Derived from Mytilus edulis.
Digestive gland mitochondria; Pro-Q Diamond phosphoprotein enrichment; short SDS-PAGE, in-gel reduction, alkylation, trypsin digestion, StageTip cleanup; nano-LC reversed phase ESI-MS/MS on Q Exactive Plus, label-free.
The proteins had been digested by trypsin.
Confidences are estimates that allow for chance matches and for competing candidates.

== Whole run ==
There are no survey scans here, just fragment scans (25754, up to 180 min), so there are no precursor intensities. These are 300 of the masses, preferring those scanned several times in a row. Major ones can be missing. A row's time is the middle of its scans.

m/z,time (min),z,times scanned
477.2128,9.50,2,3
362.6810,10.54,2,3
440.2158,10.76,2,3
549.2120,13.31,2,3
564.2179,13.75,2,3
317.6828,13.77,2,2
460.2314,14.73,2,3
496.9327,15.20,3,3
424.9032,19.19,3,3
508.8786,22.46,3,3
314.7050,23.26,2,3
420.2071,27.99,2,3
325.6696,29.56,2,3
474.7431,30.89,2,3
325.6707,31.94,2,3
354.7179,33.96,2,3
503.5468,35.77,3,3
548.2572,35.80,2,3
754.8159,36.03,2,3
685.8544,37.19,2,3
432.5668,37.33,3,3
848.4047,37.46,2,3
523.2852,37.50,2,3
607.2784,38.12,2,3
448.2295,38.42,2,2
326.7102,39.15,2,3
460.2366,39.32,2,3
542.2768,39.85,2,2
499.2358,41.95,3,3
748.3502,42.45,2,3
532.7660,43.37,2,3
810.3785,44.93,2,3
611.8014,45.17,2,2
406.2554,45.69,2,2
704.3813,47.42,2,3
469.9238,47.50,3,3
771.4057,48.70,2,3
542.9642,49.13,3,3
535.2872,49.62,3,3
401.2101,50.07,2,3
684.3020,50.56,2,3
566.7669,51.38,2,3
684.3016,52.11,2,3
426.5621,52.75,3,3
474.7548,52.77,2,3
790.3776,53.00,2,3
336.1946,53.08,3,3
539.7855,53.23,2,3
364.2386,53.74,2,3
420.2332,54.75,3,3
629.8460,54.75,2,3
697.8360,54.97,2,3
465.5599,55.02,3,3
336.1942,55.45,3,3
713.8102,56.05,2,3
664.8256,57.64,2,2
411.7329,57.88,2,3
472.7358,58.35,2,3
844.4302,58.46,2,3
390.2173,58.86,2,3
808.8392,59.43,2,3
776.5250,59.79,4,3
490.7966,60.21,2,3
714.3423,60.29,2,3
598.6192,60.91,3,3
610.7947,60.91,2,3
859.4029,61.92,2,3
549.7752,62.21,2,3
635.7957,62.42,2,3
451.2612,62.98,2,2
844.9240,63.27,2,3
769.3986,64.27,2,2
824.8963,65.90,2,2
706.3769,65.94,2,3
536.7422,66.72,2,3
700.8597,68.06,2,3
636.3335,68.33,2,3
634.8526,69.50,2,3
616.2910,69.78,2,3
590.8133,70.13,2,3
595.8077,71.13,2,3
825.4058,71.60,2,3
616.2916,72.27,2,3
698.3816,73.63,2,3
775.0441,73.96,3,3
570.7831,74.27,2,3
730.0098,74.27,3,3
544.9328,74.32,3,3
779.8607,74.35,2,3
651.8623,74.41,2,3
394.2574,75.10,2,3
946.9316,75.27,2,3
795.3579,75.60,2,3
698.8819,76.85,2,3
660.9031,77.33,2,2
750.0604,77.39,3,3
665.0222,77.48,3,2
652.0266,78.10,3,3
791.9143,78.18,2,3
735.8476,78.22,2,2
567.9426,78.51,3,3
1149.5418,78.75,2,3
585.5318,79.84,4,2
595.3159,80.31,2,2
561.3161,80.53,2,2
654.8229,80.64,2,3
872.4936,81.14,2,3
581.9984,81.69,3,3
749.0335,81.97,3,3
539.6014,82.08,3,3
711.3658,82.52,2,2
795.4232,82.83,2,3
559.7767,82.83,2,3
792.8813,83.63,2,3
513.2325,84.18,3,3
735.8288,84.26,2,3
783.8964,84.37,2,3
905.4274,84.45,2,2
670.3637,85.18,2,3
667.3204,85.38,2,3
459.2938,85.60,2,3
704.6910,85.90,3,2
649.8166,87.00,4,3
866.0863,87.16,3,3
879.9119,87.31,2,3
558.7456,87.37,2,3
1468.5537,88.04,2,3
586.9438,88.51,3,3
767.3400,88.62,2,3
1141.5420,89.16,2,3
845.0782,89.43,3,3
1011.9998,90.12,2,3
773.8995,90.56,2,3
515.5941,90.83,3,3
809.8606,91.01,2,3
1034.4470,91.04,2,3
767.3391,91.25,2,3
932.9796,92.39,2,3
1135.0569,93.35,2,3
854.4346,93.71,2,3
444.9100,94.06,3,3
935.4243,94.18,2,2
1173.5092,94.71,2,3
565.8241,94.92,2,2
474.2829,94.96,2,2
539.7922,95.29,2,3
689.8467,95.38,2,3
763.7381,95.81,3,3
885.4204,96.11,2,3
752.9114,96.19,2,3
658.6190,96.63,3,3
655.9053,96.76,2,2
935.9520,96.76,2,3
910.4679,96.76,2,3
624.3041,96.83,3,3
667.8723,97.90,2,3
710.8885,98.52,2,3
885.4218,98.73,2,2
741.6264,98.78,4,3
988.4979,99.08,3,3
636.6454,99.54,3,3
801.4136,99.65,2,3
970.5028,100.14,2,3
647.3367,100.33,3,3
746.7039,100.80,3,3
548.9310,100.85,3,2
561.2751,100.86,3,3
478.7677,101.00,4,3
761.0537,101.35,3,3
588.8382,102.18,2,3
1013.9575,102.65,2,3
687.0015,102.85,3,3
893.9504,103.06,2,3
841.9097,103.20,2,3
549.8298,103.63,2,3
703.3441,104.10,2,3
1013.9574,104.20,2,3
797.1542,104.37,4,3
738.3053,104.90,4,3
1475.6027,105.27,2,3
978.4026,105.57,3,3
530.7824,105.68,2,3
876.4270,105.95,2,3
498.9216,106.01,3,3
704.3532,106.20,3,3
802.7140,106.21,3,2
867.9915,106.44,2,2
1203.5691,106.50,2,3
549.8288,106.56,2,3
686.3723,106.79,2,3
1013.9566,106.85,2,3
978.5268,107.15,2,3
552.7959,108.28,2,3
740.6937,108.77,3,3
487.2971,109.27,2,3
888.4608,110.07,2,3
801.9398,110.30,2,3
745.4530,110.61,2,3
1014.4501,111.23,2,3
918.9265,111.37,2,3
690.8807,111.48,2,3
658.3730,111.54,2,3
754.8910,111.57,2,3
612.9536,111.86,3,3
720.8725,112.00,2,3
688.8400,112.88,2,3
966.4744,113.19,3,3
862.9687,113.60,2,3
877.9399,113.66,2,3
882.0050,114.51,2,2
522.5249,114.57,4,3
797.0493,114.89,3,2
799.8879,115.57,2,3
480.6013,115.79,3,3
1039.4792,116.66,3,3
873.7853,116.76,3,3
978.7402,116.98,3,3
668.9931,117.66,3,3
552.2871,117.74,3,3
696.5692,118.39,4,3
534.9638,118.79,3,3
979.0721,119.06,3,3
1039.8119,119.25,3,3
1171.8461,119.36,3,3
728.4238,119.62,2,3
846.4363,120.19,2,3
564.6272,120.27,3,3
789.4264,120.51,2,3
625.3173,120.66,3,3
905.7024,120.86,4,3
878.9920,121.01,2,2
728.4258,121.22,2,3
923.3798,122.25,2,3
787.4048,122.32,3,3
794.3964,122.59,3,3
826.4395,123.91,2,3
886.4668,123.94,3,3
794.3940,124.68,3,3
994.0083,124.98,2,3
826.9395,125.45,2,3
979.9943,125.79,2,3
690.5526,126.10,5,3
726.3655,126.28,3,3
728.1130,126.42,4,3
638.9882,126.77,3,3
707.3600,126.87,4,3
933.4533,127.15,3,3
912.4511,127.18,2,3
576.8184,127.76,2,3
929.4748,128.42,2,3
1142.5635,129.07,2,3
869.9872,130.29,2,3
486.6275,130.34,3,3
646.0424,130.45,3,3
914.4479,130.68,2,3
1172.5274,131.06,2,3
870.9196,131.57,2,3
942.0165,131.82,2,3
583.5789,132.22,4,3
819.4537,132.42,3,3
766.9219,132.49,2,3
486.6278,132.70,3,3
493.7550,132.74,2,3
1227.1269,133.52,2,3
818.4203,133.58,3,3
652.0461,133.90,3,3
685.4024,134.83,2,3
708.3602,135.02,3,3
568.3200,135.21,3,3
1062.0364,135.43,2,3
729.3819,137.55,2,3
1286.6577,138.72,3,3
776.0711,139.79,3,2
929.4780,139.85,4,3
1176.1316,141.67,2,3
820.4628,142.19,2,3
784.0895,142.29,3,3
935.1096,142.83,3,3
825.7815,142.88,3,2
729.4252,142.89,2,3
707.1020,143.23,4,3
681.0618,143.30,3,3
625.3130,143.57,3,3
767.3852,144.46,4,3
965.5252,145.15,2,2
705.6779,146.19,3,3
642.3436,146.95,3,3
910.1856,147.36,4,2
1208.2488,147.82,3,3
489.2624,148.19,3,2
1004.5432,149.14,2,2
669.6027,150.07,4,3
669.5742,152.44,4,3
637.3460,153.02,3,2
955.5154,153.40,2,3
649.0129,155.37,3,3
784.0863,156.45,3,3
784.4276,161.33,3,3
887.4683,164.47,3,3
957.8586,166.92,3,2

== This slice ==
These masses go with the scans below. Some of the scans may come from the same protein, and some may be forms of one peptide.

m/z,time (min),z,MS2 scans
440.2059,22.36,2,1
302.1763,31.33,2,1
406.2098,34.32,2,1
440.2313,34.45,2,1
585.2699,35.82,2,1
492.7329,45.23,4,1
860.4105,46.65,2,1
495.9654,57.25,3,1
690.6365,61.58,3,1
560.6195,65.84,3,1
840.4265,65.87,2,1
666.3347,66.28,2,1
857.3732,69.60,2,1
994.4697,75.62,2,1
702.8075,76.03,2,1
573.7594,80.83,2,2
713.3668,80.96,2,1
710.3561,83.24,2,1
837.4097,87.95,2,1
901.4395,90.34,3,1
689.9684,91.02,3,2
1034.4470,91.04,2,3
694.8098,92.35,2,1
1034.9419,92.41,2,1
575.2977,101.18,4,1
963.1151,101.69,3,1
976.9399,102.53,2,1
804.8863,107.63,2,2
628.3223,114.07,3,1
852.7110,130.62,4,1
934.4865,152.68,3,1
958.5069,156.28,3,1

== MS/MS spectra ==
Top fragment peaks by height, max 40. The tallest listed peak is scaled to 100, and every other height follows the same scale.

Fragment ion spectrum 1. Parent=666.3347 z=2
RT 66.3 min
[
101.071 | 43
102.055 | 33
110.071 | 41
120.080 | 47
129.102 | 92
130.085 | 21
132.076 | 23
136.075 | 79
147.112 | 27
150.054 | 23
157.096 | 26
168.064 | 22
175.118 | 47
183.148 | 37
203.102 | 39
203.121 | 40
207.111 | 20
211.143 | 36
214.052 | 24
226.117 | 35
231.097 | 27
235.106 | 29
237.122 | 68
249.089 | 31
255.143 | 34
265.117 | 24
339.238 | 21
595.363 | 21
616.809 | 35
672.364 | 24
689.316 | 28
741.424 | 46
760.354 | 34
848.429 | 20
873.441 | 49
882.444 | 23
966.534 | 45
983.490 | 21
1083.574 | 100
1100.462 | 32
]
Fragment ions: imm E (102.055) | y1+ (175.118) | b2+ (249.089) | y6+ (689.316) | y7+ (760.354) | y8+ (873.441) | y10+ (1083.574)
Call: TM(ox)PLLAGVDENR
P(correct): 90%
Source protein: Phosphodiesterase (MEDL_56174, A0A8S3UDW2)

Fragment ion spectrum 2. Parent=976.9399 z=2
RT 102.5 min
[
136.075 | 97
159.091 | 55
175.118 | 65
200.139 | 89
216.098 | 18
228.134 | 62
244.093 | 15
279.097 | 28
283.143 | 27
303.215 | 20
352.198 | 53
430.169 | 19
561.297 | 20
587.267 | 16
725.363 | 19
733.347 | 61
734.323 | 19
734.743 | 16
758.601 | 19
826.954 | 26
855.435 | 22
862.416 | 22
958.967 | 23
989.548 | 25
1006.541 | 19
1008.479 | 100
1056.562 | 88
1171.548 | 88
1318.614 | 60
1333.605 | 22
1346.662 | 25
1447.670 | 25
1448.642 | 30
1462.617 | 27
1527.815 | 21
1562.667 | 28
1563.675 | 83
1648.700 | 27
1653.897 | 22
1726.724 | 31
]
Fragment ions: imm Y (136.075) | y1+ (175.118) | a2+ (200.139) | b2+ (228.134) | internal-YD (279.097) | y2+ (303.215) | y4+ (561.297) | y6+ (733.347) | y8+ (1008.479) | y9+ (1171.548) | y10+ (1318.614) | y11+ (1447.670) | y12+ (1562.667)
Call: NLYDEFYFQGDEEKR
P(correct): 99%
Source protein: Phosphodiesterase (MEDL_56174, A0A8S3UDW2)

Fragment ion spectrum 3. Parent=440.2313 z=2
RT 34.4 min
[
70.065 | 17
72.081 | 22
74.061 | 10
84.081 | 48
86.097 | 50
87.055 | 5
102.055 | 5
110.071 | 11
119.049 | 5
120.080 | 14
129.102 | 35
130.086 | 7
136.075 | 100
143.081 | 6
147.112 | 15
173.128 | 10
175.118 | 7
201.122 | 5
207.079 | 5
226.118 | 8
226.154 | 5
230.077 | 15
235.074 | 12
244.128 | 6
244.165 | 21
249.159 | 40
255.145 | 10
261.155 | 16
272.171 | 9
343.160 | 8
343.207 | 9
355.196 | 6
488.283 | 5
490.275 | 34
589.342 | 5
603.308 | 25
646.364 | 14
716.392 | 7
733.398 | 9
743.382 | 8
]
Fragment ions: imm K-NH3 (84.081) | imm L/I (86.097) | imm N (87.055) | y1-H2O+ (129.102) | y1-NH3+ (130.086) | imm Y (136.075) | y1+ (147.112) | internal-DN (230.077) | y2-NH3+ (244.128) | a2+ (249.159) | y2+ (261.155) | internal-IDN (343.160) | y4+ (488.283) | y5+ (603.308) | y6+ (716.392)
Call: YIDNLNK
P(correct): 98%
Source protein: 2-methoxy-6-polyprenyl-1,4-benzoquinol methylase, mitochondrial (MEDL_4631, A0A8S3PZL6)

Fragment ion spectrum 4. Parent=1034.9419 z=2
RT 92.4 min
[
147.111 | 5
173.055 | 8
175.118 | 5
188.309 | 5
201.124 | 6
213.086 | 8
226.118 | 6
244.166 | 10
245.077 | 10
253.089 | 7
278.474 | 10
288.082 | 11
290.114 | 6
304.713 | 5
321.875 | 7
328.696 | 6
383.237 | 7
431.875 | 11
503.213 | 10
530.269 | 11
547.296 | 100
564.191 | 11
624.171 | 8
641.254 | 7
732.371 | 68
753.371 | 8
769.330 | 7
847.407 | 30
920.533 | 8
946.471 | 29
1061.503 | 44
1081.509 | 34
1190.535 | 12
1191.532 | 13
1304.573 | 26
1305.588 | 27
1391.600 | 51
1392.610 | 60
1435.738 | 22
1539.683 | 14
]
Fragment ions: internal-DG (173.055) | y1+ (175.118) | a2+ (201.124) | internal-QP (226.118) | internal-DE (245.077) | internal-DGD (288.082) | y5-NH3+ (530.269) | y5+ (547.296) | y7+ (732.371) | y8+ (847.407) | y9+ (946.471) | y10+ (1061.503) | y11+ (1190.535) | y11+ M+1 (1191.532) | y12+ (1305.588) | y13+ (1392.610) | y14+ (1539.683)
Call: IDGDEFSN(deam)EDVDGQPGAFR
P(correct): 90%
Source protein: RP-L5e (MEDL_49987, A0A8S3U208)

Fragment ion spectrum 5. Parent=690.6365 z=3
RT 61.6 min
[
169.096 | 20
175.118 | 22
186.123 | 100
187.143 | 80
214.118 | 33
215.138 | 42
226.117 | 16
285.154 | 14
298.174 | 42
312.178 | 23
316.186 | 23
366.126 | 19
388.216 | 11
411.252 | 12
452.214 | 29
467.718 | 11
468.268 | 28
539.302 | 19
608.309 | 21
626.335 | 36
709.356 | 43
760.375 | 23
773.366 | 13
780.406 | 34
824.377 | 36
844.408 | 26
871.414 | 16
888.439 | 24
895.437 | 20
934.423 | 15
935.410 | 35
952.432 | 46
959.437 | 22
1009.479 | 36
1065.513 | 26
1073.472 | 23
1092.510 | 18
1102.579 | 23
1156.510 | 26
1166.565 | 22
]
Fragment ions: y1+ (175.118) | a2+ (186.123) | b2+ (214.118) | b3+ (285.154) | y2+ (312.178) | internal-SYD (366.126) | y4+ (468.268) | y5+ (539.302) | y6+ (626.335) | y7+ (773.366) | y8-CH4SO+ (780.406) | y8+ (844.408) | y9-CH4SO+ (895.437) | y9+ (959.437) | y10-CH4SO+ (1009.479) | y10+ (1073.472) | y11-CH4SO+ (1156.510)
Call: NVASSYDLM(ox)NDAM(ox)SAGVHR
P(correct): 99%
Source protein: 2-methoxy-6-polyprenyl-1,4-benzoquinol methylase, mitochondrial (MEDL_4631, A0A8S3PZL6)
Probably mixed in: TLTIQDTGVGM(ox)TK, charge 2, m/z 690.85; its peaks: b2+ (215.138) | b3+ (316.186) | y4+ (452.214) | y6+ (608.309) | y7+ (709.356) | y8+ (824.377) | y9+ (952.432) | y11+ (1166.565)

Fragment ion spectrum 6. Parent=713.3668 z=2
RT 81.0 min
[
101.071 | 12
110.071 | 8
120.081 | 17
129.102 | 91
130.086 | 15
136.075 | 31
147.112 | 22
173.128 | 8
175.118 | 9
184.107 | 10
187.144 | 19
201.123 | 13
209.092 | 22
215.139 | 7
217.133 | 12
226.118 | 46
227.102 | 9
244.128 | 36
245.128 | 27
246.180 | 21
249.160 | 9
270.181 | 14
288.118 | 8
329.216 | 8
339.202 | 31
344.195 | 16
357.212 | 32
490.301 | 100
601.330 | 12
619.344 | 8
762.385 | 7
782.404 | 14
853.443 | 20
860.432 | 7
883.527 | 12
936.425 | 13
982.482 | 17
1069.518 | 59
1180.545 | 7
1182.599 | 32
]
Fragment ions: imm F (120.081) | y1-H2O+ (129.102) | y1-NH3+ (130.086) | imm Y (136.075) | y1+ (147.112) | internal-LS-CO (173.128) | internal-LS (201.123) | internal-PF-CO (217.133) | b2-H2O+ (226.118) | b2-NH3+ (227.102) | b2+ (244.128) | internal-PF (245.128) | y2+ (246.180) | internal-SEA (288.118) | a3+ (329.216) | b3-H2O+ (339.202) | internal-PFV (344.195) | b3+ (357.212) | y4+ (490.301) | y5-H2O+ (601.330) | y5+ (619.344) | y6+ (782.404) | y7+ (853.443) | b8+ (936.425) | y8+ (982.482) | y9+ (1069.518) | b10+ (1180.545) | y10+ (1182.599)
Call: DKLSEAYEPFVK
P(correct): 99%
Source protein: HSPA4 (MEDL_61078, A0A8S3UTD7)

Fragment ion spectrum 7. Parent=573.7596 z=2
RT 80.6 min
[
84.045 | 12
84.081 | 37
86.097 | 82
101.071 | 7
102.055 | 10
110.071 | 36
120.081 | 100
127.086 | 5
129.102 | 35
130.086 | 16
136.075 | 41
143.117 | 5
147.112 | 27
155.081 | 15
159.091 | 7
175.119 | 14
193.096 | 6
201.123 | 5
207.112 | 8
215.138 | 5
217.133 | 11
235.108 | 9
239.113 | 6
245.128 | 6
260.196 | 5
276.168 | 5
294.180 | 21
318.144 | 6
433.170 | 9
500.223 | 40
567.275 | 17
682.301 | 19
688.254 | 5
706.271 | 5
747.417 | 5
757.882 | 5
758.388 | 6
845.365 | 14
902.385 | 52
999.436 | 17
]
Fragment ions: imm E-H2O (84.045) | imm K-NH3 (84.081) | imm E (102.055) | imm F (120.081) | internal-PG-CO (127.086) | y1-H2O+ (129.102) | y1-NH3+ (130.086) | imm Y (136.075) | y1+ (147.112) | internal-PG (155.081) | a2+ (217.133) | b2+ (245.128) | y2-H2O+ (276.168) | y2+ (294.180) | internal-PGY (318.144) | internal-PGYD (433.170) | y9++ (500.223) | y5+ (567.275) | y6+ (682.301) | y7+ (845.365) | y8+ (902.385) | y9+ (999.436)
Call: FPGYDGSEFK
P(correct): 99%
Source protein: RP-L5e (MEDL_49987, A0A8S3U208)

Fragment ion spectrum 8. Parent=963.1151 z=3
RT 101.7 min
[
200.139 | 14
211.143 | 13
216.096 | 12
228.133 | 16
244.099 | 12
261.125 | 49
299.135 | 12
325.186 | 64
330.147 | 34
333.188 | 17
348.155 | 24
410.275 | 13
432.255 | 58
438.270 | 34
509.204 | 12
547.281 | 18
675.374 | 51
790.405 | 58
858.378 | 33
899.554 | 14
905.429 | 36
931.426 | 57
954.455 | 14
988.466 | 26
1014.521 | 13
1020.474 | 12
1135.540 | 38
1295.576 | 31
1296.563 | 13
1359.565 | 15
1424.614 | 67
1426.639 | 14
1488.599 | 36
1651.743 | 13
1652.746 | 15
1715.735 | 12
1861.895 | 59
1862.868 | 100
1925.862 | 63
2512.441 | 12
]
Fragment ions: internal-IN-CO (200.139) | internal-IP (211.143) | internal-NT (216.096) | internal-IN (228.133) | b2+ (261.125) | internal-PIN (325.186) | b3-H2O+ (330.147) | y3+ (333.188) | b3+ (348.155) | y4+ (432.255) | internal-IPIN (438.270) | y5+ (547.281) | y6+ (675.374) | y7+ (790.405) | y14++ (858.378) | y8+ (905.429) | y9-CH4SO+ (988.466) | y10-CH4SO+ (1135.540) | y11+ (1359.565) | y12-CH4SO+ (1424.614) | y12+ (1488.599) | y14+ (1715.735) | y16+ (1925.862)
Call: LM(ox)SANTQSIPINIEC(cam)FM(ox)DDKDVTGR
P(correct): 99%
Source protein: HSPA4 (MEDL_61078, A0A8S3UTD7)

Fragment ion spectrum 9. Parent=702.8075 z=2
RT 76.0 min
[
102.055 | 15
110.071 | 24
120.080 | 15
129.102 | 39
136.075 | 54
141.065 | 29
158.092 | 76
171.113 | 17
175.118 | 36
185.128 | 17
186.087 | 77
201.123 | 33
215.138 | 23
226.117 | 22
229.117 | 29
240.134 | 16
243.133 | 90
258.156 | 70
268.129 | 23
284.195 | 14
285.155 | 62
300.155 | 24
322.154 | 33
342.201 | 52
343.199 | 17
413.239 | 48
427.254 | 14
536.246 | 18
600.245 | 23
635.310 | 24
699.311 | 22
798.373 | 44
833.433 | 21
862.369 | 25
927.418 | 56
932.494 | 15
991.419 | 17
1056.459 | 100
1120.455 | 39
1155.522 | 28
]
Fragment ions: imm E (102.055) | imm Y (136.075) | a2+ (158.092) | y1+ (175.118) | b2+ (186.087) | y2-CH4SO+ (258.156) | b3-NH3+ (268.129) | b3+ (285.155) | internal-AVE (300.155) | y2+ (322.154) | y4-CH4SO+ (536.246) | y4+ (600.245) | y5-CH4SO+ (635.310) | y5+ (699.311) | y6-CH4SO+ (798.373) | y6+ (862.369) | y7-CH4SO+ (927.418) | y7+ (991.419) | y8-CH4SO+ (1056.459) | y8+ (1120.455) | y9-CH4SO+ (1155.522)
Call: NAVEEYVYDM(ox)R
P(correct): 99%
Source protein: HSPA4 (MEDL_61078, A0A8S3UTD7)

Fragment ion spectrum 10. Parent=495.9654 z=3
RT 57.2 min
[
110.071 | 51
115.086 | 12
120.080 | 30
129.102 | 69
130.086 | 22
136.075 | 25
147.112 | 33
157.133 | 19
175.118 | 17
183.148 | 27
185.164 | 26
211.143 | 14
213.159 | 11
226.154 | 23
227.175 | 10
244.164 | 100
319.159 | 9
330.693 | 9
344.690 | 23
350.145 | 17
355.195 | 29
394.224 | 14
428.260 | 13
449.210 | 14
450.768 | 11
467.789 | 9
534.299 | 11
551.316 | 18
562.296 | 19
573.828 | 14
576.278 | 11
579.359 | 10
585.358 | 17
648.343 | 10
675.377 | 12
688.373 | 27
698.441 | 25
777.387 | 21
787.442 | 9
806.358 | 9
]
Fragment ions: none made
Call: no peptide assigned

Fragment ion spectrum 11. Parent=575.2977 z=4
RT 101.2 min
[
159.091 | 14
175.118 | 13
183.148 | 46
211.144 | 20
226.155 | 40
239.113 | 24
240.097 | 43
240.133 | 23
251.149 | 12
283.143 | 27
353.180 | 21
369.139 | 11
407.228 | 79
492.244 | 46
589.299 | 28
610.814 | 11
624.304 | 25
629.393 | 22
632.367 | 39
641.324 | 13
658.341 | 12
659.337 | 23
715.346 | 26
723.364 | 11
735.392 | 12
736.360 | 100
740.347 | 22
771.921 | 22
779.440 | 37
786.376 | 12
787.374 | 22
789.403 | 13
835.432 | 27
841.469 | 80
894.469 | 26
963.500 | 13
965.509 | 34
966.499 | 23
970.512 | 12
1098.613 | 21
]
Fragment ions: internal-PK (226.155) | y3+ (407.228) | b4+ (492.244) | b5+ (589.299) | y5+ (632.367) | y16+++ (641.324) | b11-H2O++ (658.341) | y11-H2O++ (659.337) | y12-H2O++ (723.364) | b6+ (736.360) | y6+ (779.440) | b7+ (835.432) | y7+ (894.469) | b8+ (963.500) | y8+ (965.509)
Call: KFTDPFVQQELADFPKPYK
P(correct): 99%
Source protein: a variant or close relative of HSPA4 (MEDL_61078, A0A8S3UTD7)

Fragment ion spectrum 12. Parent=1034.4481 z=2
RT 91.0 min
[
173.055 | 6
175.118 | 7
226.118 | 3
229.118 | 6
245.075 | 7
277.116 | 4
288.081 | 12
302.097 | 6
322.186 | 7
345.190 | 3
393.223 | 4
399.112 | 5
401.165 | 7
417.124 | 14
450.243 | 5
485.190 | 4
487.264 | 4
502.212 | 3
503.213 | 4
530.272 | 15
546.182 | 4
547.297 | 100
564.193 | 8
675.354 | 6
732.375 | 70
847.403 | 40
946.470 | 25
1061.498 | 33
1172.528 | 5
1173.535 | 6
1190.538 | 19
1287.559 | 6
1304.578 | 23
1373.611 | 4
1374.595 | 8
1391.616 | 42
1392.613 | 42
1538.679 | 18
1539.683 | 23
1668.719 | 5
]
Compared with scan 4, this peptide measures about 0.99 Da lighter. Shared peaks include that scan's y1+, y5+, y7+, y8+, y9+, y10+ and y11+. Shifted by that mass: scan 4's y12+ to 1304.578, y13+ to 1391.616, y14+ to 1538.679.
Fragment ions: internal-DG (173.055) | y1+ (175.118) | internal-QP (226.118) | b2+ (229.118) | internal-DE (245.075) | internal-EF (277.116) | internal-DGD (288.081) | internal-GDE (302.097) | y2+ (322.186) | y3+ (393.223) | b4+ (401.165) | internal-DGDE (417.124) | y4+ (450.243) | y5-NH3+ (530.272) | y5+ (547.297) | y6+ (675.354) | y7+ (732.375) | y8+ (847.403) | y9+ (946.470) | y10+ (1061.498) | y11-H2O+ (1172.528) | y11-H2O+ M+1 (1173.535) | y11+ (1190.538) | y12-NH3+ (1287.559) | y12+ (1304.578) | y13-H2O+ (1373.611) | y13-NH3+ (1374.595) | y13+ (1391.616) | y13+ M+1 (1392.613) | y14+ (1538.679) | y14+ M+1 (1539.683)
Call: IDGDEFSNEDVDGQPGAFR
P(correct): 99%
Source protein: RP-L5e (MEDL_49987, A0A8S3U208)

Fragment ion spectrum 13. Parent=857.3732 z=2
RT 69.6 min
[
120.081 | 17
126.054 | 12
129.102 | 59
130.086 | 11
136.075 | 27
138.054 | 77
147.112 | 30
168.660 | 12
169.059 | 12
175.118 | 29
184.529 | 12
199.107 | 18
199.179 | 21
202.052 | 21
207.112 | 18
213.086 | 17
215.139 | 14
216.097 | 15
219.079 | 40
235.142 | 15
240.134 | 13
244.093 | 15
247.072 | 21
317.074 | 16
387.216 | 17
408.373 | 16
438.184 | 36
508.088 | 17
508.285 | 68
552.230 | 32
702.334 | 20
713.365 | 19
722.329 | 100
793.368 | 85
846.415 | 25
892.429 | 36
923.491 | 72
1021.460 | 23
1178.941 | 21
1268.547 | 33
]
Fragment ions: y1-H2O+ (129.102) | y1-NH3+ (130.086) | y1+ (147.112) | b2+ (219.079) | y3+ (438.184) | y4+ (552.230) | y6+ (722.329) | y7+ (793.368) | y8+ (892.429) | y11+ (1268.547)
Call: AM(ox)LNSC(cam)EVAGLNC(cam)MK
P(correct): 99%
Source protein: HSPA4 (MEDL_61078, A0A8S3UTD7)

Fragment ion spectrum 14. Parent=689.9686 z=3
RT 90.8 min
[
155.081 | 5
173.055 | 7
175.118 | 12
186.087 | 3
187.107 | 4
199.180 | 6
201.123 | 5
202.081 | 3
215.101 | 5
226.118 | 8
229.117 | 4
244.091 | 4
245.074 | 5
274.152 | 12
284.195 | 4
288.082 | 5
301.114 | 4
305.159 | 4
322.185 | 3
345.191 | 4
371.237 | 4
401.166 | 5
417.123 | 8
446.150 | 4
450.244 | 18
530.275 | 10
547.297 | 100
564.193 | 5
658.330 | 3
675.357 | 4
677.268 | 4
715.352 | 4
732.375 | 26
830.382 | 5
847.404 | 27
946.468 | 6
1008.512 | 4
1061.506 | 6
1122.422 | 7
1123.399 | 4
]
Same neutral mass as scan 12, at another charge and at about the same time. The peaks in common include scan 12's y2+, y4+, y5+, y6+, y7+, y8+, y9+ and y10+.
Fragment ions: internal-PG (155.081) | internal-DG (173.055) | y1+ (175.118) | internal-GQ (186.087) | internal-DV-CO (187.107) | a2+ (201.123) | internal-SN (202.081) | internal-DV (215.101) | internal-QP (226.118) | b2+ (229.117) | internal-NE (244.091) | internal-DE (245.074) | y5++ (274.152) | internal-DGD (288.082) | internal-DGQ (301.114) | y2-NH3+ (305.159) | y2+ (322.185) | b4+ (401.166) | internal-DGDE (417.123) | internal-SNED (446.150) | y4+ (450.244) | y5-NH3+ (530.275) | y5+ (547.297) | y6-NH3+ (658.330) | y6+ (675.357) | b6+ (677.268) | y7-NH3+ (715.352) | y7+ (732.375) | y8-NH3+ (830.382) | y8+ (847.404) | y9+ (946.468) | y10+ (1061.506) | b10+ (1122.422)
Call: IDGDEFSNEDVDGQPGAFR
P(correct): 99%
Source protein: RP-L5e (MEDL_49987, A0A8S3U208)

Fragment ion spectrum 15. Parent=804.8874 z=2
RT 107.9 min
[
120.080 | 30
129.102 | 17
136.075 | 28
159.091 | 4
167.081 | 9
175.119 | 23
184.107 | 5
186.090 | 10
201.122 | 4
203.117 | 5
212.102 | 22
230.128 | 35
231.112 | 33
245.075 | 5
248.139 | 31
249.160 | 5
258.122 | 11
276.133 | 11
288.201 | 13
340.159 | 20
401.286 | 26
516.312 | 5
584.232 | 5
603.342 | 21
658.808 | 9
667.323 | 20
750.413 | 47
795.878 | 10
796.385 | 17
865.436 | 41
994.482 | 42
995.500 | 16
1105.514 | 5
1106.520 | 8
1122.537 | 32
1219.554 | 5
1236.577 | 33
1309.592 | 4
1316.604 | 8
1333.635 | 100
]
Fragment ions: imm F (120.080) | y1+ (175.119) | internal-PN-CO (184.107) | internal-PN (212.102) | internal-ED (245.075) | a2+ (248.139) | b2-H2O+ (258.122) | b2+ (276.133) | y2+ (288.201) | internal-PNQ (340.159) | y3+ (401.286) | y4+ (516.312) | internal-PNQED (584.232) | y5+ (603.342) | y11-NH3++ (658.808) | y11++ (667.323) | y6+ (750.413) | precursor-H2O++ (795.878) | precursor-H2O++ M+1 (796.385) | y7+ (865.436) | y8+ (994.482) | y9-NH3+ (1105.514) | y9+ (1122.537) | y10-NH3+ (1219.554) | y10+ (1236.577) | y11-NH3+ (1316.604) | y11+ (1333.635)
Call: QFPNQEDFSDIIR
P(correct): 99%
Source protein: 2-methoxy-6-polyprenyl-1,4-benzoquinol methylase, mitochondrial (MEDL_4631, A0A8S3PZL6)

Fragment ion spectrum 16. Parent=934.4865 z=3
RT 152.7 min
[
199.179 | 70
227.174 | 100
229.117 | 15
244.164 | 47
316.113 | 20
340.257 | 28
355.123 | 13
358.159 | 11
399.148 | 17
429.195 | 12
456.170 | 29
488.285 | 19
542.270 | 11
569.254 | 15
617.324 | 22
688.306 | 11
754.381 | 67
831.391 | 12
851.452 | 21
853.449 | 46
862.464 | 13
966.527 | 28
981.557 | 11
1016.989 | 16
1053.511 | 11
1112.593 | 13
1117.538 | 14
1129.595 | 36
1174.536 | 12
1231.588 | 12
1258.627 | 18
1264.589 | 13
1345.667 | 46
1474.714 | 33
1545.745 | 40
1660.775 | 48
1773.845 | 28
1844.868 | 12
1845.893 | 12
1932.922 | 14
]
Fragment ions: a2+ (199.179) | b2+ (227.174) | internal-LD (229.117) | internal-DEA (316.113) | b3+ (340.257) | internal-LDE (358.159) | internal-LDEA (429.195) | y4+ (488.285) | y5+ (617.324) | y6+ (754.381) | y7+ (853.449) | y8+ (966.527) | y18++ (1016.989) | y9+ (1129.595) | y21++ (1174.536) | y10+ (1258.627) | y11+ (1345.667) | y12+ (1474.714) | y13+ (1545.745) | y14+ (1660.775) | y15+ (1773.845) | y16+ (1844.868)
Call: ILILDEATSALDAESEYLVHEALER at M+1
P(correct): 99%
Source protein: ABCB10 (MEDL_57442, A0A8S3UIP7)

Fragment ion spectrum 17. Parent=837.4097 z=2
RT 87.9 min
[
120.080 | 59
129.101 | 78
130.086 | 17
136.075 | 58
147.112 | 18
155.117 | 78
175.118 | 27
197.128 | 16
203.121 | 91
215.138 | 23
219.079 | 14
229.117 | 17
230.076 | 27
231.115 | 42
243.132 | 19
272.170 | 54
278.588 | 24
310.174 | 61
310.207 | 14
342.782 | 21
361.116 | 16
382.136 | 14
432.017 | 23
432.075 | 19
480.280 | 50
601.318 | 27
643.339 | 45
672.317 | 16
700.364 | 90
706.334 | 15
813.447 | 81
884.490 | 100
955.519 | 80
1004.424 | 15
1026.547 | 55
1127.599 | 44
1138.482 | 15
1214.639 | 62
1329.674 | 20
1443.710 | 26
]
Fragment ions: y1-H2O+ (129.101) | y1-NH3+ (130.086) | imm Y (136.075) | y1+ (147.112) | a2+ (203.121) | internal-ND (230.076) | b2+ (231.115) | y2+ (310.174) | internal-MND (361.116) | y4+ (480.280) | y5+ (643.339) | y6+ (700.364) | y7+ (813.447) | y8+ (884.490) | y9+ (955.519) | y10+ (1026.547) | y11+ (1127.599) | y12+ (1214.639) | y13+ (1329.674) | y14+ (1443.710)
Call: VMNDSTAAALGYGIYK
P(correct): 99%
Source protein: HSPA4 (MEDL_61078, A0A8S3UTD7)

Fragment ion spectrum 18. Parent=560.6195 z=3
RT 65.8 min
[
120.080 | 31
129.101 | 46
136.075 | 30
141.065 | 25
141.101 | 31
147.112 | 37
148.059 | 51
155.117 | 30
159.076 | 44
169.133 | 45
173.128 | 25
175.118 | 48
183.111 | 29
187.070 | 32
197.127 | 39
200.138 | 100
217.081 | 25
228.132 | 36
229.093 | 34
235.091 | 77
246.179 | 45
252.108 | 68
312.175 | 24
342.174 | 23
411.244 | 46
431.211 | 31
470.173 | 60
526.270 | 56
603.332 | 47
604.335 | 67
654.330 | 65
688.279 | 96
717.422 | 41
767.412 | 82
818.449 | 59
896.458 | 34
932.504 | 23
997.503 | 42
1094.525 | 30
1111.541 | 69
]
Fragment ions: y1+ (175.118) | a2+ (200.138) | b2+ (228.132) | y2+ (312.175) | b3+ (342.174) | y3+ (411.244) | y4+ (526.270) | y5+ (654.330) | y6+ (767.412) | y7+ (896.458) | y8+ (997.503) | y9-NH3+ (1094.525) | y9+ (1111.541)
Call: NLNNINTELQDVHR
P(correct): 99%
Source protein: SEC22 (MEDL_54080, A0A8S3UHH1)

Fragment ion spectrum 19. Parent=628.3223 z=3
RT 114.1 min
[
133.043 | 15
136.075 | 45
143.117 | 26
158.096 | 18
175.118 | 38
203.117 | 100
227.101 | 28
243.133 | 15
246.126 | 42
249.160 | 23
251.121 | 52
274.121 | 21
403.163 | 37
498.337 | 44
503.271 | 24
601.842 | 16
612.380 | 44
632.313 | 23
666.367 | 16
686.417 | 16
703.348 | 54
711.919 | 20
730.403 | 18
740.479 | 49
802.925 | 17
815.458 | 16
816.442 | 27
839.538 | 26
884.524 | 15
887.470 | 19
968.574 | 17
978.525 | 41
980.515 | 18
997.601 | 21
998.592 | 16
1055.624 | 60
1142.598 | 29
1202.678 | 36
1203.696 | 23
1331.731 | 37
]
Fragment ions: imm C(cam) (133.043) | y1-NH3+ (158.096) | y1+ (175.118) | a2+ (251.121) | internal-C(cam)LE (403.163) | y4+ (498.337) | y10++ (601.842) | y5+ (612.380) | y11++ (666.367) | y6+ (740.479) | y13++ (802.925) | y7+ (839.538) | y8+ (968.574) | y9+ (1055.624) | y10+ (1202.678) | y11+ (1331.731)
Call: FMC(cam)LEFSEVKNPLLR
P(correct): 99%
Source protein: 2-methoxy-6-polyprenyl-1,4-benzoquinol methylase, mitochondrial (MEDL_4631, A0A8S3PZL6)

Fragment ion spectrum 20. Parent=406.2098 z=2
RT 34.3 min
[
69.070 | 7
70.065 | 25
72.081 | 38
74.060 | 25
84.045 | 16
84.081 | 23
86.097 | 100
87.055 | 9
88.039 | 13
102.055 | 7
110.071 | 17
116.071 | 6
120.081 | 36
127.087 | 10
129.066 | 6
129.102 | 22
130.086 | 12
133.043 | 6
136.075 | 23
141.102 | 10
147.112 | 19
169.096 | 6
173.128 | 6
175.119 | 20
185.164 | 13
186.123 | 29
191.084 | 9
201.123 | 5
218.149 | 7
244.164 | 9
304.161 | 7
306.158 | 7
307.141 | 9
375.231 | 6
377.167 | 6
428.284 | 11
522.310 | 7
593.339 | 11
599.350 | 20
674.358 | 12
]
Fragment ions: imm V (72.081) | imm T (74.060) | imm F (120.081) | y1+ (175.119) | a2+ (191.084) | y3+ (375.231) | y4+ (522.310) | y5+ (593.339)
Call: M(ox)AAFTVR
P(correct): 99%
Source protein: Beta-glucuronidase (MEDL_20161, A0A8S3RL32)

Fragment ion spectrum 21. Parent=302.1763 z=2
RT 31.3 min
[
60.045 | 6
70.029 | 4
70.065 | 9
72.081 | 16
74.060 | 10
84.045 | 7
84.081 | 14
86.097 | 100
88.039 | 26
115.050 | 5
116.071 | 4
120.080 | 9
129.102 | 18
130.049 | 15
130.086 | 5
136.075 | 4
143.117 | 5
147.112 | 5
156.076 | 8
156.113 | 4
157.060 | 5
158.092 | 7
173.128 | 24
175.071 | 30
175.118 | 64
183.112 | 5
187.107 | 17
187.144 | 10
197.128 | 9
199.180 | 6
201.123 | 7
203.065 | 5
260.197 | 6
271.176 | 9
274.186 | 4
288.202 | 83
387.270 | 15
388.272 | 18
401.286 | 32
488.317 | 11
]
Fragment ions: none made
Call: no reliable match

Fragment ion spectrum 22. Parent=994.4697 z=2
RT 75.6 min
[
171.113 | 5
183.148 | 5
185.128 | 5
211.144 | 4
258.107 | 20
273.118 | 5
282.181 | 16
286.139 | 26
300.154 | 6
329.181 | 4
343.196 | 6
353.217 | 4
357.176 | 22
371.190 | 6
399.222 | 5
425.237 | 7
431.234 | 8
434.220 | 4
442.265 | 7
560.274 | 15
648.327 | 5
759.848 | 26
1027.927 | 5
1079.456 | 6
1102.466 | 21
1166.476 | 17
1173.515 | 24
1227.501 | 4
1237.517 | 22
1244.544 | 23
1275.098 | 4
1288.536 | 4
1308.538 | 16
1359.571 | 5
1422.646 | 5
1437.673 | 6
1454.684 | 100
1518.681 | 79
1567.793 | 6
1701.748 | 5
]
Fragment ions: b2+ (171.113) | internal-LP-CO (183.148) | internal-AL (185.128) | internal-LP (211.144) | internal-QE (258.107) | internal-ALP (282.181) | b3+ (286.139) | internal-DAL (300.154) | a4+ (329.181) | internal-LAAS (343.196) | internal-PLAA (353.217) | b4+ (357.176) | internal-ADAL (371.190) | y4+ (431.234) | y5+ (560.274) | y14++ (759.848) | y9+ (1079.456) | y10+ (1166.476) | y11-CH4SO+ (1173.515) | y11+ (1237.517) | y12-CH4SO+ (1244.544) | y12+ (1308.538) | y14-CH4SO+ (1454.684) | y14+ (1518.681)
Call: VADALPLAASM(ox)QEDEQAGR
P(correct): 99%
Source protein: SEC22 (MEDL_54080, A0A8S3UHH1)

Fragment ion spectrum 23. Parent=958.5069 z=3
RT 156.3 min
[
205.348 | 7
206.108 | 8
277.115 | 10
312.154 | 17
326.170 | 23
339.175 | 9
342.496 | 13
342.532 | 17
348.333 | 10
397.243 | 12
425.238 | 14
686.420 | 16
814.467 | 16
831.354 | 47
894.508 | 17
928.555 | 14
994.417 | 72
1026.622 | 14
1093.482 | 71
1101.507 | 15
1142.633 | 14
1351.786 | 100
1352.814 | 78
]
Fragment ions: internal-PDV (312.154) | internal-PID (326.170) | internal-SVPI (397.243) | internal-VPID (425.238) | y6+ (686.420) | y7+ (814.467) | b7+ (831.354) | b8+ (994.417) | y9+ (1026.622) | b9+ (1093.482) | y12+ (1351.786)
Call: NPDVFEEYVIESVPIDVLQNLIQAK at M+1
P(correct): 90%
Source protein: Phosphodiesterase (MEDL_56174, A0A8S3UDW2)

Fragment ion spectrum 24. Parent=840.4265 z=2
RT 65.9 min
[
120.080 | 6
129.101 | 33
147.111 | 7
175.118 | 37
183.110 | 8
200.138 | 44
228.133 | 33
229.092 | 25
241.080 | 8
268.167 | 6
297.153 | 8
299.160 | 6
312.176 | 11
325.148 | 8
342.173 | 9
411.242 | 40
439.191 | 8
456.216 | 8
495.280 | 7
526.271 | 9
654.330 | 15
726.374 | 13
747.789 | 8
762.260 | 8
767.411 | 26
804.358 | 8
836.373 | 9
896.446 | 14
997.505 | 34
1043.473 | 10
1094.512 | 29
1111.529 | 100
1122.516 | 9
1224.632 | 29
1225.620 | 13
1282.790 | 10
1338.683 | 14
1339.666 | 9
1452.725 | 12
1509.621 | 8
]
Same neutral mass as scan 18, at another charge and at about the same time. Shared peaks include scan 18's y2+, y3+, y4+, y5+, y6+, y7+, y8+ and y9+.
Fragment ions: y1+ (175.118) | a2+ (200.138) | b2+ (228.133) | internal-NN (229.092) | y2+ (312.176) | b3-NH3+ (325.148) | b3+ (342.173) | y3+ (411.242) | b4-NH3+ (439.191) | b4+ (456.216) | y4+ (526.271) | y5+ (654.330) | y6+ (767.411) | y7+ (896.446) | y8+ (997.505) | y9-NH3+ (1094.512) | y9+ (1111.529) | y10+ (1224.632) | y11+ (1338.683) | y12+ (1452.725)
Call: NLNNINTELQDVHR
P(correct): 99%
Source protein: SEC22 (MEDL_54080, A0A8S3UHH1)

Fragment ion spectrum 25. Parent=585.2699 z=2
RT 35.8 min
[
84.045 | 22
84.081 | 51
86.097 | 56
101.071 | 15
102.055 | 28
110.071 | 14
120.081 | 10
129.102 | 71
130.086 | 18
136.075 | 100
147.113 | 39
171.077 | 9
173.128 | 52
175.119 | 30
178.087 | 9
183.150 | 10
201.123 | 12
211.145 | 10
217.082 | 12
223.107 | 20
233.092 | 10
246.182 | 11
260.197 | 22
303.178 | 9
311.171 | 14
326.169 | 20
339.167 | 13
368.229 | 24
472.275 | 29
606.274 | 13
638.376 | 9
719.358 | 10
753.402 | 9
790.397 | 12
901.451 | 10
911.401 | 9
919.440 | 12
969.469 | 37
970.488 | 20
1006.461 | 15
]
Fragment ions: imm E-H2O (84.045) | imm K-NH3 (84.081) | imm L/I (86.097) | imm E (102.055) | y1-H2O+ (129.102) | y1-NH3+ (130.086) | imm Y (136.075) | y1+ (147.113) | a2+ (223.107) | b2-H2O+ (233.092) | y5+ (606.274) | y6+ (719.358) | y7+ (790.397) | y8+ (919.440) | y9+ (1006.461)
Call: YSEALEDTNK
P(correct): 99%
Source protein: SUGT1 (MEDL_30194, A0A8S3S513)

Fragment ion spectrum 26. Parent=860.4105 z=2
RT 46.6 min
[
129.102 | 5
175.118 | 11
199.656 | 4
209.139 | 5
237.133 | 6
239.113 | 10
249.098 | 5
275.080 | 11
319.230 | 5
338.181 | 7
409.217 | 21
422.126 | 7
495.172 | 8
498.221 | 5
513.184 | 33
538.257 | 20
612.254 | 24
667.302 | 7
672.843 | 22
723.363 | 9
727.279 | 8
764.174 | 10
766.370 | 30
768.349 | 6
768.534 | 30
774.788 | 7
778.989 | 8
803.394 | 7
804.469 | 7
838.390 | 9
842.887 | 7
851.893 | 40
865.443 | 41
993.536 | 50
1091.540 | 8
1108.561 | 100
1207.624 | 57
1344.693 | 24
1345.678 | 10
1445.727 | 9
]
Fragment ions: y1+ (175.118) | internal-HV-CO (209.139) | internal-HV (237.133) | internal-TH (239.113) | b2+ (275.080) | y2+ (338.181) | y3+ (409.217) | b4-H2O+ (495.172) | b4+ (513.184) | y4+ (538.257) | b5+ (612.254) | y5+ (667.302) | y11++ (672.843) | y12++ (723.363) | b6+ (727.279) | y6+ (766.370) | y13++ (803.394) | precursor-NH3++ (851.893) | y7+ (865.443) | y8+ (993.536) | y9-NH3+ (1091.540) | y9+ (1108.561) | y10+ (1207.624) | y11+ (1344.693) | y12+ (1445.727)
Call: NC(cam)THVDKVVEEAYR
P(correct): 99%
Source protein: 2-methoxy-6-polyprenyl-1,4-benzoquinol methylase, mitochondrial (MEDL_4631, A0A8S3PZL6)

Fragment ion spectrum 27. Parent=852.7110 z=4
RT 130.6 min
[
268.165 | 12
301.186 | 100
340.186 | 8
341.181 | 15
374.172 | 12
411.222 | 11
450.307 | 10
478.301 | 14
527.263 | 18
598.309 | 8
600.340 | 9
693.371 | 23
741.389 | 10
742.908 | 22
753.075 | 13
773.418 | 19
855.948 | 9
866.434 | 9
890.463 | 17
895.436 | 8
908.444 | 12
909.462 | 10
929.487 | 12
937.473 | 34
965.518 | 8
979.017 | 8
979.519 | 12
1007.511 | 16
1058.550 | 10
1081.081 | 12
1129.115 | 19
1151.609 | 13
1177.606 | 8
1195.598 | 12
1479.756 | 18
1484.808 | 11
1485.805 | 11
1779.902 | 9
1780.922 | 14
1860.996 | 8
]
Fragment ions: internal-PIG (268.165) | y3+ (301.186) | internal-PIE (340.186) | internal-PDK (341.181) | internal-PEF (374.172) | internal-PIEA (411.222) | internal-PPIGL (478.301) | internal-PDKW (527.263) | y11++ (598.309) | b6+ (741.389) | y22+++ (753.075) | y7+ (773.418) | y17++ (890.463) | y10+ (1058.550) | y22++ (1129.115) | b10+ (1151.609) | y11-H2O+ (1177.606) | y11+ (1195.598) | y14-NH3+ (1479.756) | y17+ (1779.902)
Call: ITPDKWPIEAPPIGLPVSSTLHADVPEFVPGK
P(correct): 60%
Other possibilities: anything else, probability 40%
Source protein: LARP1 (MEDL_69241, A0A8S3VNA5), if the peptide is right

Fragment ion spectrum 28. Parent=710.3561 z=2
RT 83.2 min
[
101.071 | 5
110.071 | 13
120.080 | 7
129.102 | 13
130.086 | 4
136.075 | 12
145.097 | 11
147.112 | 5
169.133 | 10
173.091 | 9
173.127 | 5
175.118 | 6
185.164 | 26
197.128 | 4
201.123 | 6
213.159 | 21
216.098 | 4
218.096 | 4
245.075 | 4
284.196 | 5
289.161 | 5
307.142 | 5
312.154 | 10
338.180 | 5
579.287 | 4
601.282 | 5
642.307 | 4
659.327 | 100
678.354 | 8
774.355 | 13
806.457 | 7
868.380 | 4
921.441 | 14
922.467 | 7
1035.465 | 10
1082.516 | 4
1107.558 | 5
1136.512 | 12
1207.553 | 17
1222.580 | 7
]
Fragment ions: imm F (120.080) | internal-AT-CO (145.097) | internal-AT (173.091) | y1+ (175.118) | a2+ (185.164) | b2+ (213.159) | internal-TN (216.098) | b3+ (284.196) | y3+ (289.161) | y6-NH3+ (642.307) | y6+ (659.327) | y7+ (774.355) | y9+ (1035.465) | y10+ (1136.512) | y11+ (1207.553)
Call: VLATNFDPC(cam)LGGR
P(correct): 99%
Source protein: HSPA4 (MEDL_61078, A0A8S3UTD7)

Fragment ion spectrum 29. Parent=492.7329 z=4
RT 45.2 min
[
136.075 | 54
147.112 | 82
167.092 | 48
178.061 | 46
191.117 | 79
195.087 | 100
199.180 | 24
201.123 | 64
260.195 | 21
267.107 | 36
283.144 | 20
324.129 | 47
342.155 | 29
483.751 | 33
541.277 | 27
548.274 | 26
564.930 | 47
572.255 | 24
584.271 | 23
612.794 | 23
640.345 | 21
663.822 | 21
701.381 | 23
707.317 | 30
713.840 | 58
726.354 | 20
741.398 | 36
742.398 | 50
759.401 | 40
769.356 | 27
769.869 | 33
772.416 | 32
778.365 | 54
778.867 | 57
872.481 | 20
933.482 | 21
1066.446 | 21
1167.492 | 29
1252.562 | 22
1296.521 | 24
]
Fragment ions: imm Y (136.075) | y1+ (147.112) | a2+ (191.117) | y4-NH3++ (201.123) | y2+ (260.195) | internal-GHE (324.129) | internal-FGH (342.155) | y8++ (483.751) | y9++ (548.274) | y14+++ (564.930) | y10++ (612.794) | y12++ (713.840) | y13-H2O++ (769.356) | y13++ (778.365) | y13++ M+1 (778.867)
Call: AFGHETTEEDRYNTGIK
P(correct): 99%
Source protein: ABCB10 (MEDL_57442, A0A8S3UIP7)

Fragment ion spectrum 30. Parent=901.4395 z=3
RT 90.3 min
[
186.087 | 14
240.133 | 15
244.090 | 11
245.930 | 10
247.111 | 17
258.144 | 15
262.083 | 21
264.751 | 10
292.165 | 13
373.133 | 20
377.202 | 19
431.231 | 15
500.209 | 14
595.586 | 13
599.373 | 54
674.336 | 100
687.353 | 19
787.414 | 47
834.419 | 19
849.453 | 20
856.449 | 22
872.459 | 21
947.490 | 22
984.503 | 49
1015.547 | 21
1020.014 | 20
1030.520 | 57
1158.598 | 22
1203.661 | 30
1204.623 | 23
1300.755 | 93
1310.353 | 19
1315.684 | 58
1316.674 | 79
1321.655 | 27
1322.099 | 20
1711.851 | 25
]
Fragment ions: b2+ (247.111) | y2-H2O+ (258.144) | y3+ (377.202) | y6+ (674.336) | y7+ (787.414) | y10+ (1158.598) | y11+ (1321.655) | y15+ (1711.851)
Call: VM(ox)NDSTAAALGYGIYKQDLPAETEK at M+1
P(correct): 85%
Other possibilities: anything else, probability 15%
Source protein: HSPA4 (MEDL_61078, A0A8S3UTD7)

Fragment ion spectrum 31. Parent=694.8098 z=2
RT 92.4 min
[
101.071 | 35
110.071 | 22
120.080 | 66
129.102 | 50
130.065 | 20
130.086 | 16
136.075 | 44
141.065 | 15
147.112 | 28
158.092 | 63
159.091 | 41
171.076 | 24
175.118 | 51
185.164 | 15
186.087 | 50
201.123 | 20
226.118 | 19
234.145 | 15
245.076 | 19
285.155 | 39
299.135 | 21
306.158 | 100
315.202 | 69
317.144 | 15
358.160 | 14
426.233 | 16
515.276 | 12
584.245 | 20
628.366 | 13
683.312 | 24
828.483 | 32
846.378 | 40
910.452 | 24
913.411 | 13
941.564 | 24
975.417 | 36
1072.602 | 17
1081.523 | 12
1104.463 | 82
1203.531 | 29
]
Against scan 9, this peptide measures about 16.00 Da lighter. Recurring here: that scan's b2+, b3+ and y1+. Shifted by that mass: that scan's y2+ to 306.158, y4+ to 584.245, y5+ to 683.312, y6+ to 846.378, y7+ to 975.417.
Fragment ions: imm Y (136.075) | a2+ (158.092) | y1+ (175.118) | b2+ (186.087) | b3+ (285.155) | y2+ (306.158) | internal-VEE (358.160) | y4+ (584.245) | y5+ (683.312) | y6+ (846.378) | y7+ (975.417) | y8+ (1104.463) | y9+ (1203.531)
Call: NAVEEYVYDMR
P(correct): 99%
Source protein: HSPA4 (MEDL_61078, A0A8S3UTD7)

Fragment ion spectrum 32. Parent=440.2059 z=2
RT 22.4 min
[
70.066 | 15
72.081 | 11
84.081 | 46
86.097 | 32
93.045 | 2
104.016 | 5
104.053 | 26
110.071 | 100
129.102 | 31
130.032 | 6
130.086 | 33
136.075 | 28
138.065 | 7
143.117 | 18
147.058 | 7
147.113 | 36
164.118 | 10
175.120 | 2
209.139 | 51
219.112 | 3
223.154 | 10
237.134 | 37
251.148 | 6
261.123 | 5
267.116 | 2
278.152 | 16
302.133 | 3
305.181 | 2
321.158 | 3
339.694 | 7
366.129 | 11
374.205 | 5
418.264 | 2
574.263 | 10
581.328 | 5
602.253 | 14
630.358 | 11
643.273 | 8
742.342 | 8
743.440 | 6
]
Fragment ions: imm V (72.081) | imm K-NH3 (84.081) | imm M (104.053) | imm H (110.071) | y1-H2O+ (129.102) | y1-NH3+ (130.086) | imm Y (136.075) | y1+ (147.113) | a2+ (209.139) | b2+ (237.134) | y2-NH3+ (261.123) | y2+ (278.152) | internal-VSD (302.133) | internal-SDY (366.129) | a5+ (574.263) | b5+ (602.253) | y5+ (643.273) | y6+ (742.342)
Call: HVSDYMK
P(correct): 99%
Source protein: RP-L5e (MEDL_49987, A0A8S3U208)

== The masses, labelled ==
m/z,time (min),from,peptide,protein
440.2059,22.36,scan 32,HVSDYMK,RP-L5e (A0A8S3U208)
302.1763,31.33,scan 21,not assigned,-
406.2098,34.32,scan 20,M(ox)AAFTVR,Beta-glucuronidase (A0A8S3RL32)
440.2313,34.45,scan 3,YIDNLNK,"2-methoxy-6-polyprenyl-1,4-benzoquinol methylase, mitochondrial (A0A8S3PZL6)"
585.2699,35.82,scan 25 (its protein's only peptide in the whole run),YSEALEDTNK,SUGT1 (A0A8S3S513) (rests on one peptide)
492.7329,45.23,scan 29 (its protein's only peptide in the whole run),AFGHETTEEDRYNTGIK,ABCB10 (A0A8S3UIP7) (rests on one peptide)
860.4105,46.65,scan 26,NC(cam)THVDKVVEEAYR,"2-methoxy-6-polyprenyl-1,4-benzoquinol methylase, mitochondrial (A0A8S3PZL6)"
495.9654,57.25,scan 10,not assigned,-
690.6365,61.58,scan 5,NVASSYDLM(ox)NDAM(ox)SAGVHR,"2-methoxy-6-polyprenyl-1,4-benzoquinol methylase, mitochondrial (A0A8S3PZL6)"
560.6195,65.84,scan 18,NLNNINTELQDVHR,SEC22 (A0A8S3UHH1)
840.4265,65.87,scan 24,NLNNINTELQDVHR,SEC22 (A0A8S3UHH1)
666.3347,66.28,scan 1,TM(ox)PLLAGVDENR,Phosphodiesterase (A0A8S3UDW2)
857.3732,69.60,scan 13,AM(ox)LNSC(cam)EVAGLNC(cam)MK,HSPA4 (A0A8S3UTD7)
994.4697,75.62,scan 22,VADALPLAASM(ox)QEDEQAGR,SEC22 (A0A8S3UHH1)
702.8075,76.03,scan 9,NAVEEYVYDM(ox)R,HSPA4 (A0A8S3UTD7)
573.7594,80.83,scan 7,FPGYDGSEFK,RP-L5e (A0A8S3U208)
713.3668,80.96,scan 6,DKLSEAYEPFVK,HSPA4 (A0A8S3UTD7)
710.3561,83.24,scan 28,VLATNFDPC(cam)LGGR,HSPA4 (A0A8S3UTD7)
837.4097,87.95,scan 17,VMNDSTAAALGYGIYK,HSPA4 (A0A8S3UTD7)
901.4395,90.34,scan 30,VM(ox)NDSTAAALGYGIYKQDLPAETEK at M+1,HSPA4 (A0A8S3UTD7)
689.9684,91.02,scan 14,IDGDEFSNEDVDGQPGAFR,RP-L5e (A0A8S3U208)
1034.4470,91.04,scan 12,IDGDEFSNEDVDGQPGAFR,RP-L5e (A0A8S3U208)
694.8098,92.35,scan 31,NAVEEYVYDMR,HSPA4 (A0A8S3UTD7)
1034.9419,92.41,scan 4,IDGDEFSN(deam)EDVDGQPGAFR,RP-L5e (A0A8S3U208)
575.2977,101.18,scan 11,KFTDPFVQQELADFPKPYK,a variant or close relative of HSPA4 (A0A8S3UTD7)
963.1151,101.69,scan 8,LM(ox)SANTQSIPINIEC(cam)FM(ox)DDKDVTGR,HSPA4 (A0A8S3UTD7)
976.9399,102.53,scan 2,NLYDEFYFQGDEEKR,Phosphodiesterase (A0A8S3UDW2)
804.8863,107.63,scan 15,QFPNQEDFSDIIR,"2-methoxy-6-polyprenyl-1,4-benzoquinol methylase, mitochondrial (A0A8S3PZL6)"
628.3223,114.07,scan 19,FMC(cam)LEFSEVKNPLLR,"2-methoxy-6-polyprenyl-1,4-benzoquinol methylase, mitochondrial (A0A8S3PZL6)"
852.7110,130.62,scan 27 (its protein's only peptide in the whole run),ITPDKWPIEAPPIGLPVSSTLHADVPEFVPGK (uncertain),"LARP1 (A0A8S3VNA5), if the peptide is right (rests on one peptide)"
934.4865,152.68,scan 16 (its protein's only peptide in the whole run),ILILDEATSALDAESEYLVHEALER at M+1,ABCB10 (A0A8S3UIP7) (rests on one peptide)
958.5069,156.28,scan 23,NPDVFEEYVIESVPIDVLQNLIQAK at M+1,Phosphodiesterase (A0A8S3UDW2)

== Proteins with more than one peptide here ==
- Scans 1, 2 and 23: 3 peptides of Phosphodiesterase (MEDL_56174, A0A8S3UDW2). These scans cover residues 65-89, 714-728 and 771-782 of its 806 residues.
- Scans 3, 5, 15, 19 and 26: 5 peptides of 2-methoxy-6-polyprenyl-1,4-benzoquinol methylase, mitochondrial (MEDL_4631, A0A8S3PZL6). These scans cover residues 59-77, 112-118, 215-228, 236-250 and 284-296 of its 321 residues.
- Scans 4, 7, 12, 14 and 32: 3 peptides of RP-L5e (MEDL_49987, A0A8S3U208). These scans cover residues 29-47, 84-93 and 105-111 of its 339 residues.
- Scans 6, 8, 9, 11, 13, 17, 28, 30 and 31: 8 peptides of HSPA4 (MEDL_61078, A0A8S3UTD7) or of its close relatives.
- Scans 16 and 29: 2 peptides of ABCB10 (MEDL_57442, A0A8S3UIP7). These scans cover residues 235-251 and 522-546 of its 610 residues.
- Scans 18, 22 and 24: 2 peptides of SEC22 (MEDL_54080, A0A8S3UHH1). These scans cover residues 7-25 and 133-146 of its 216 residues.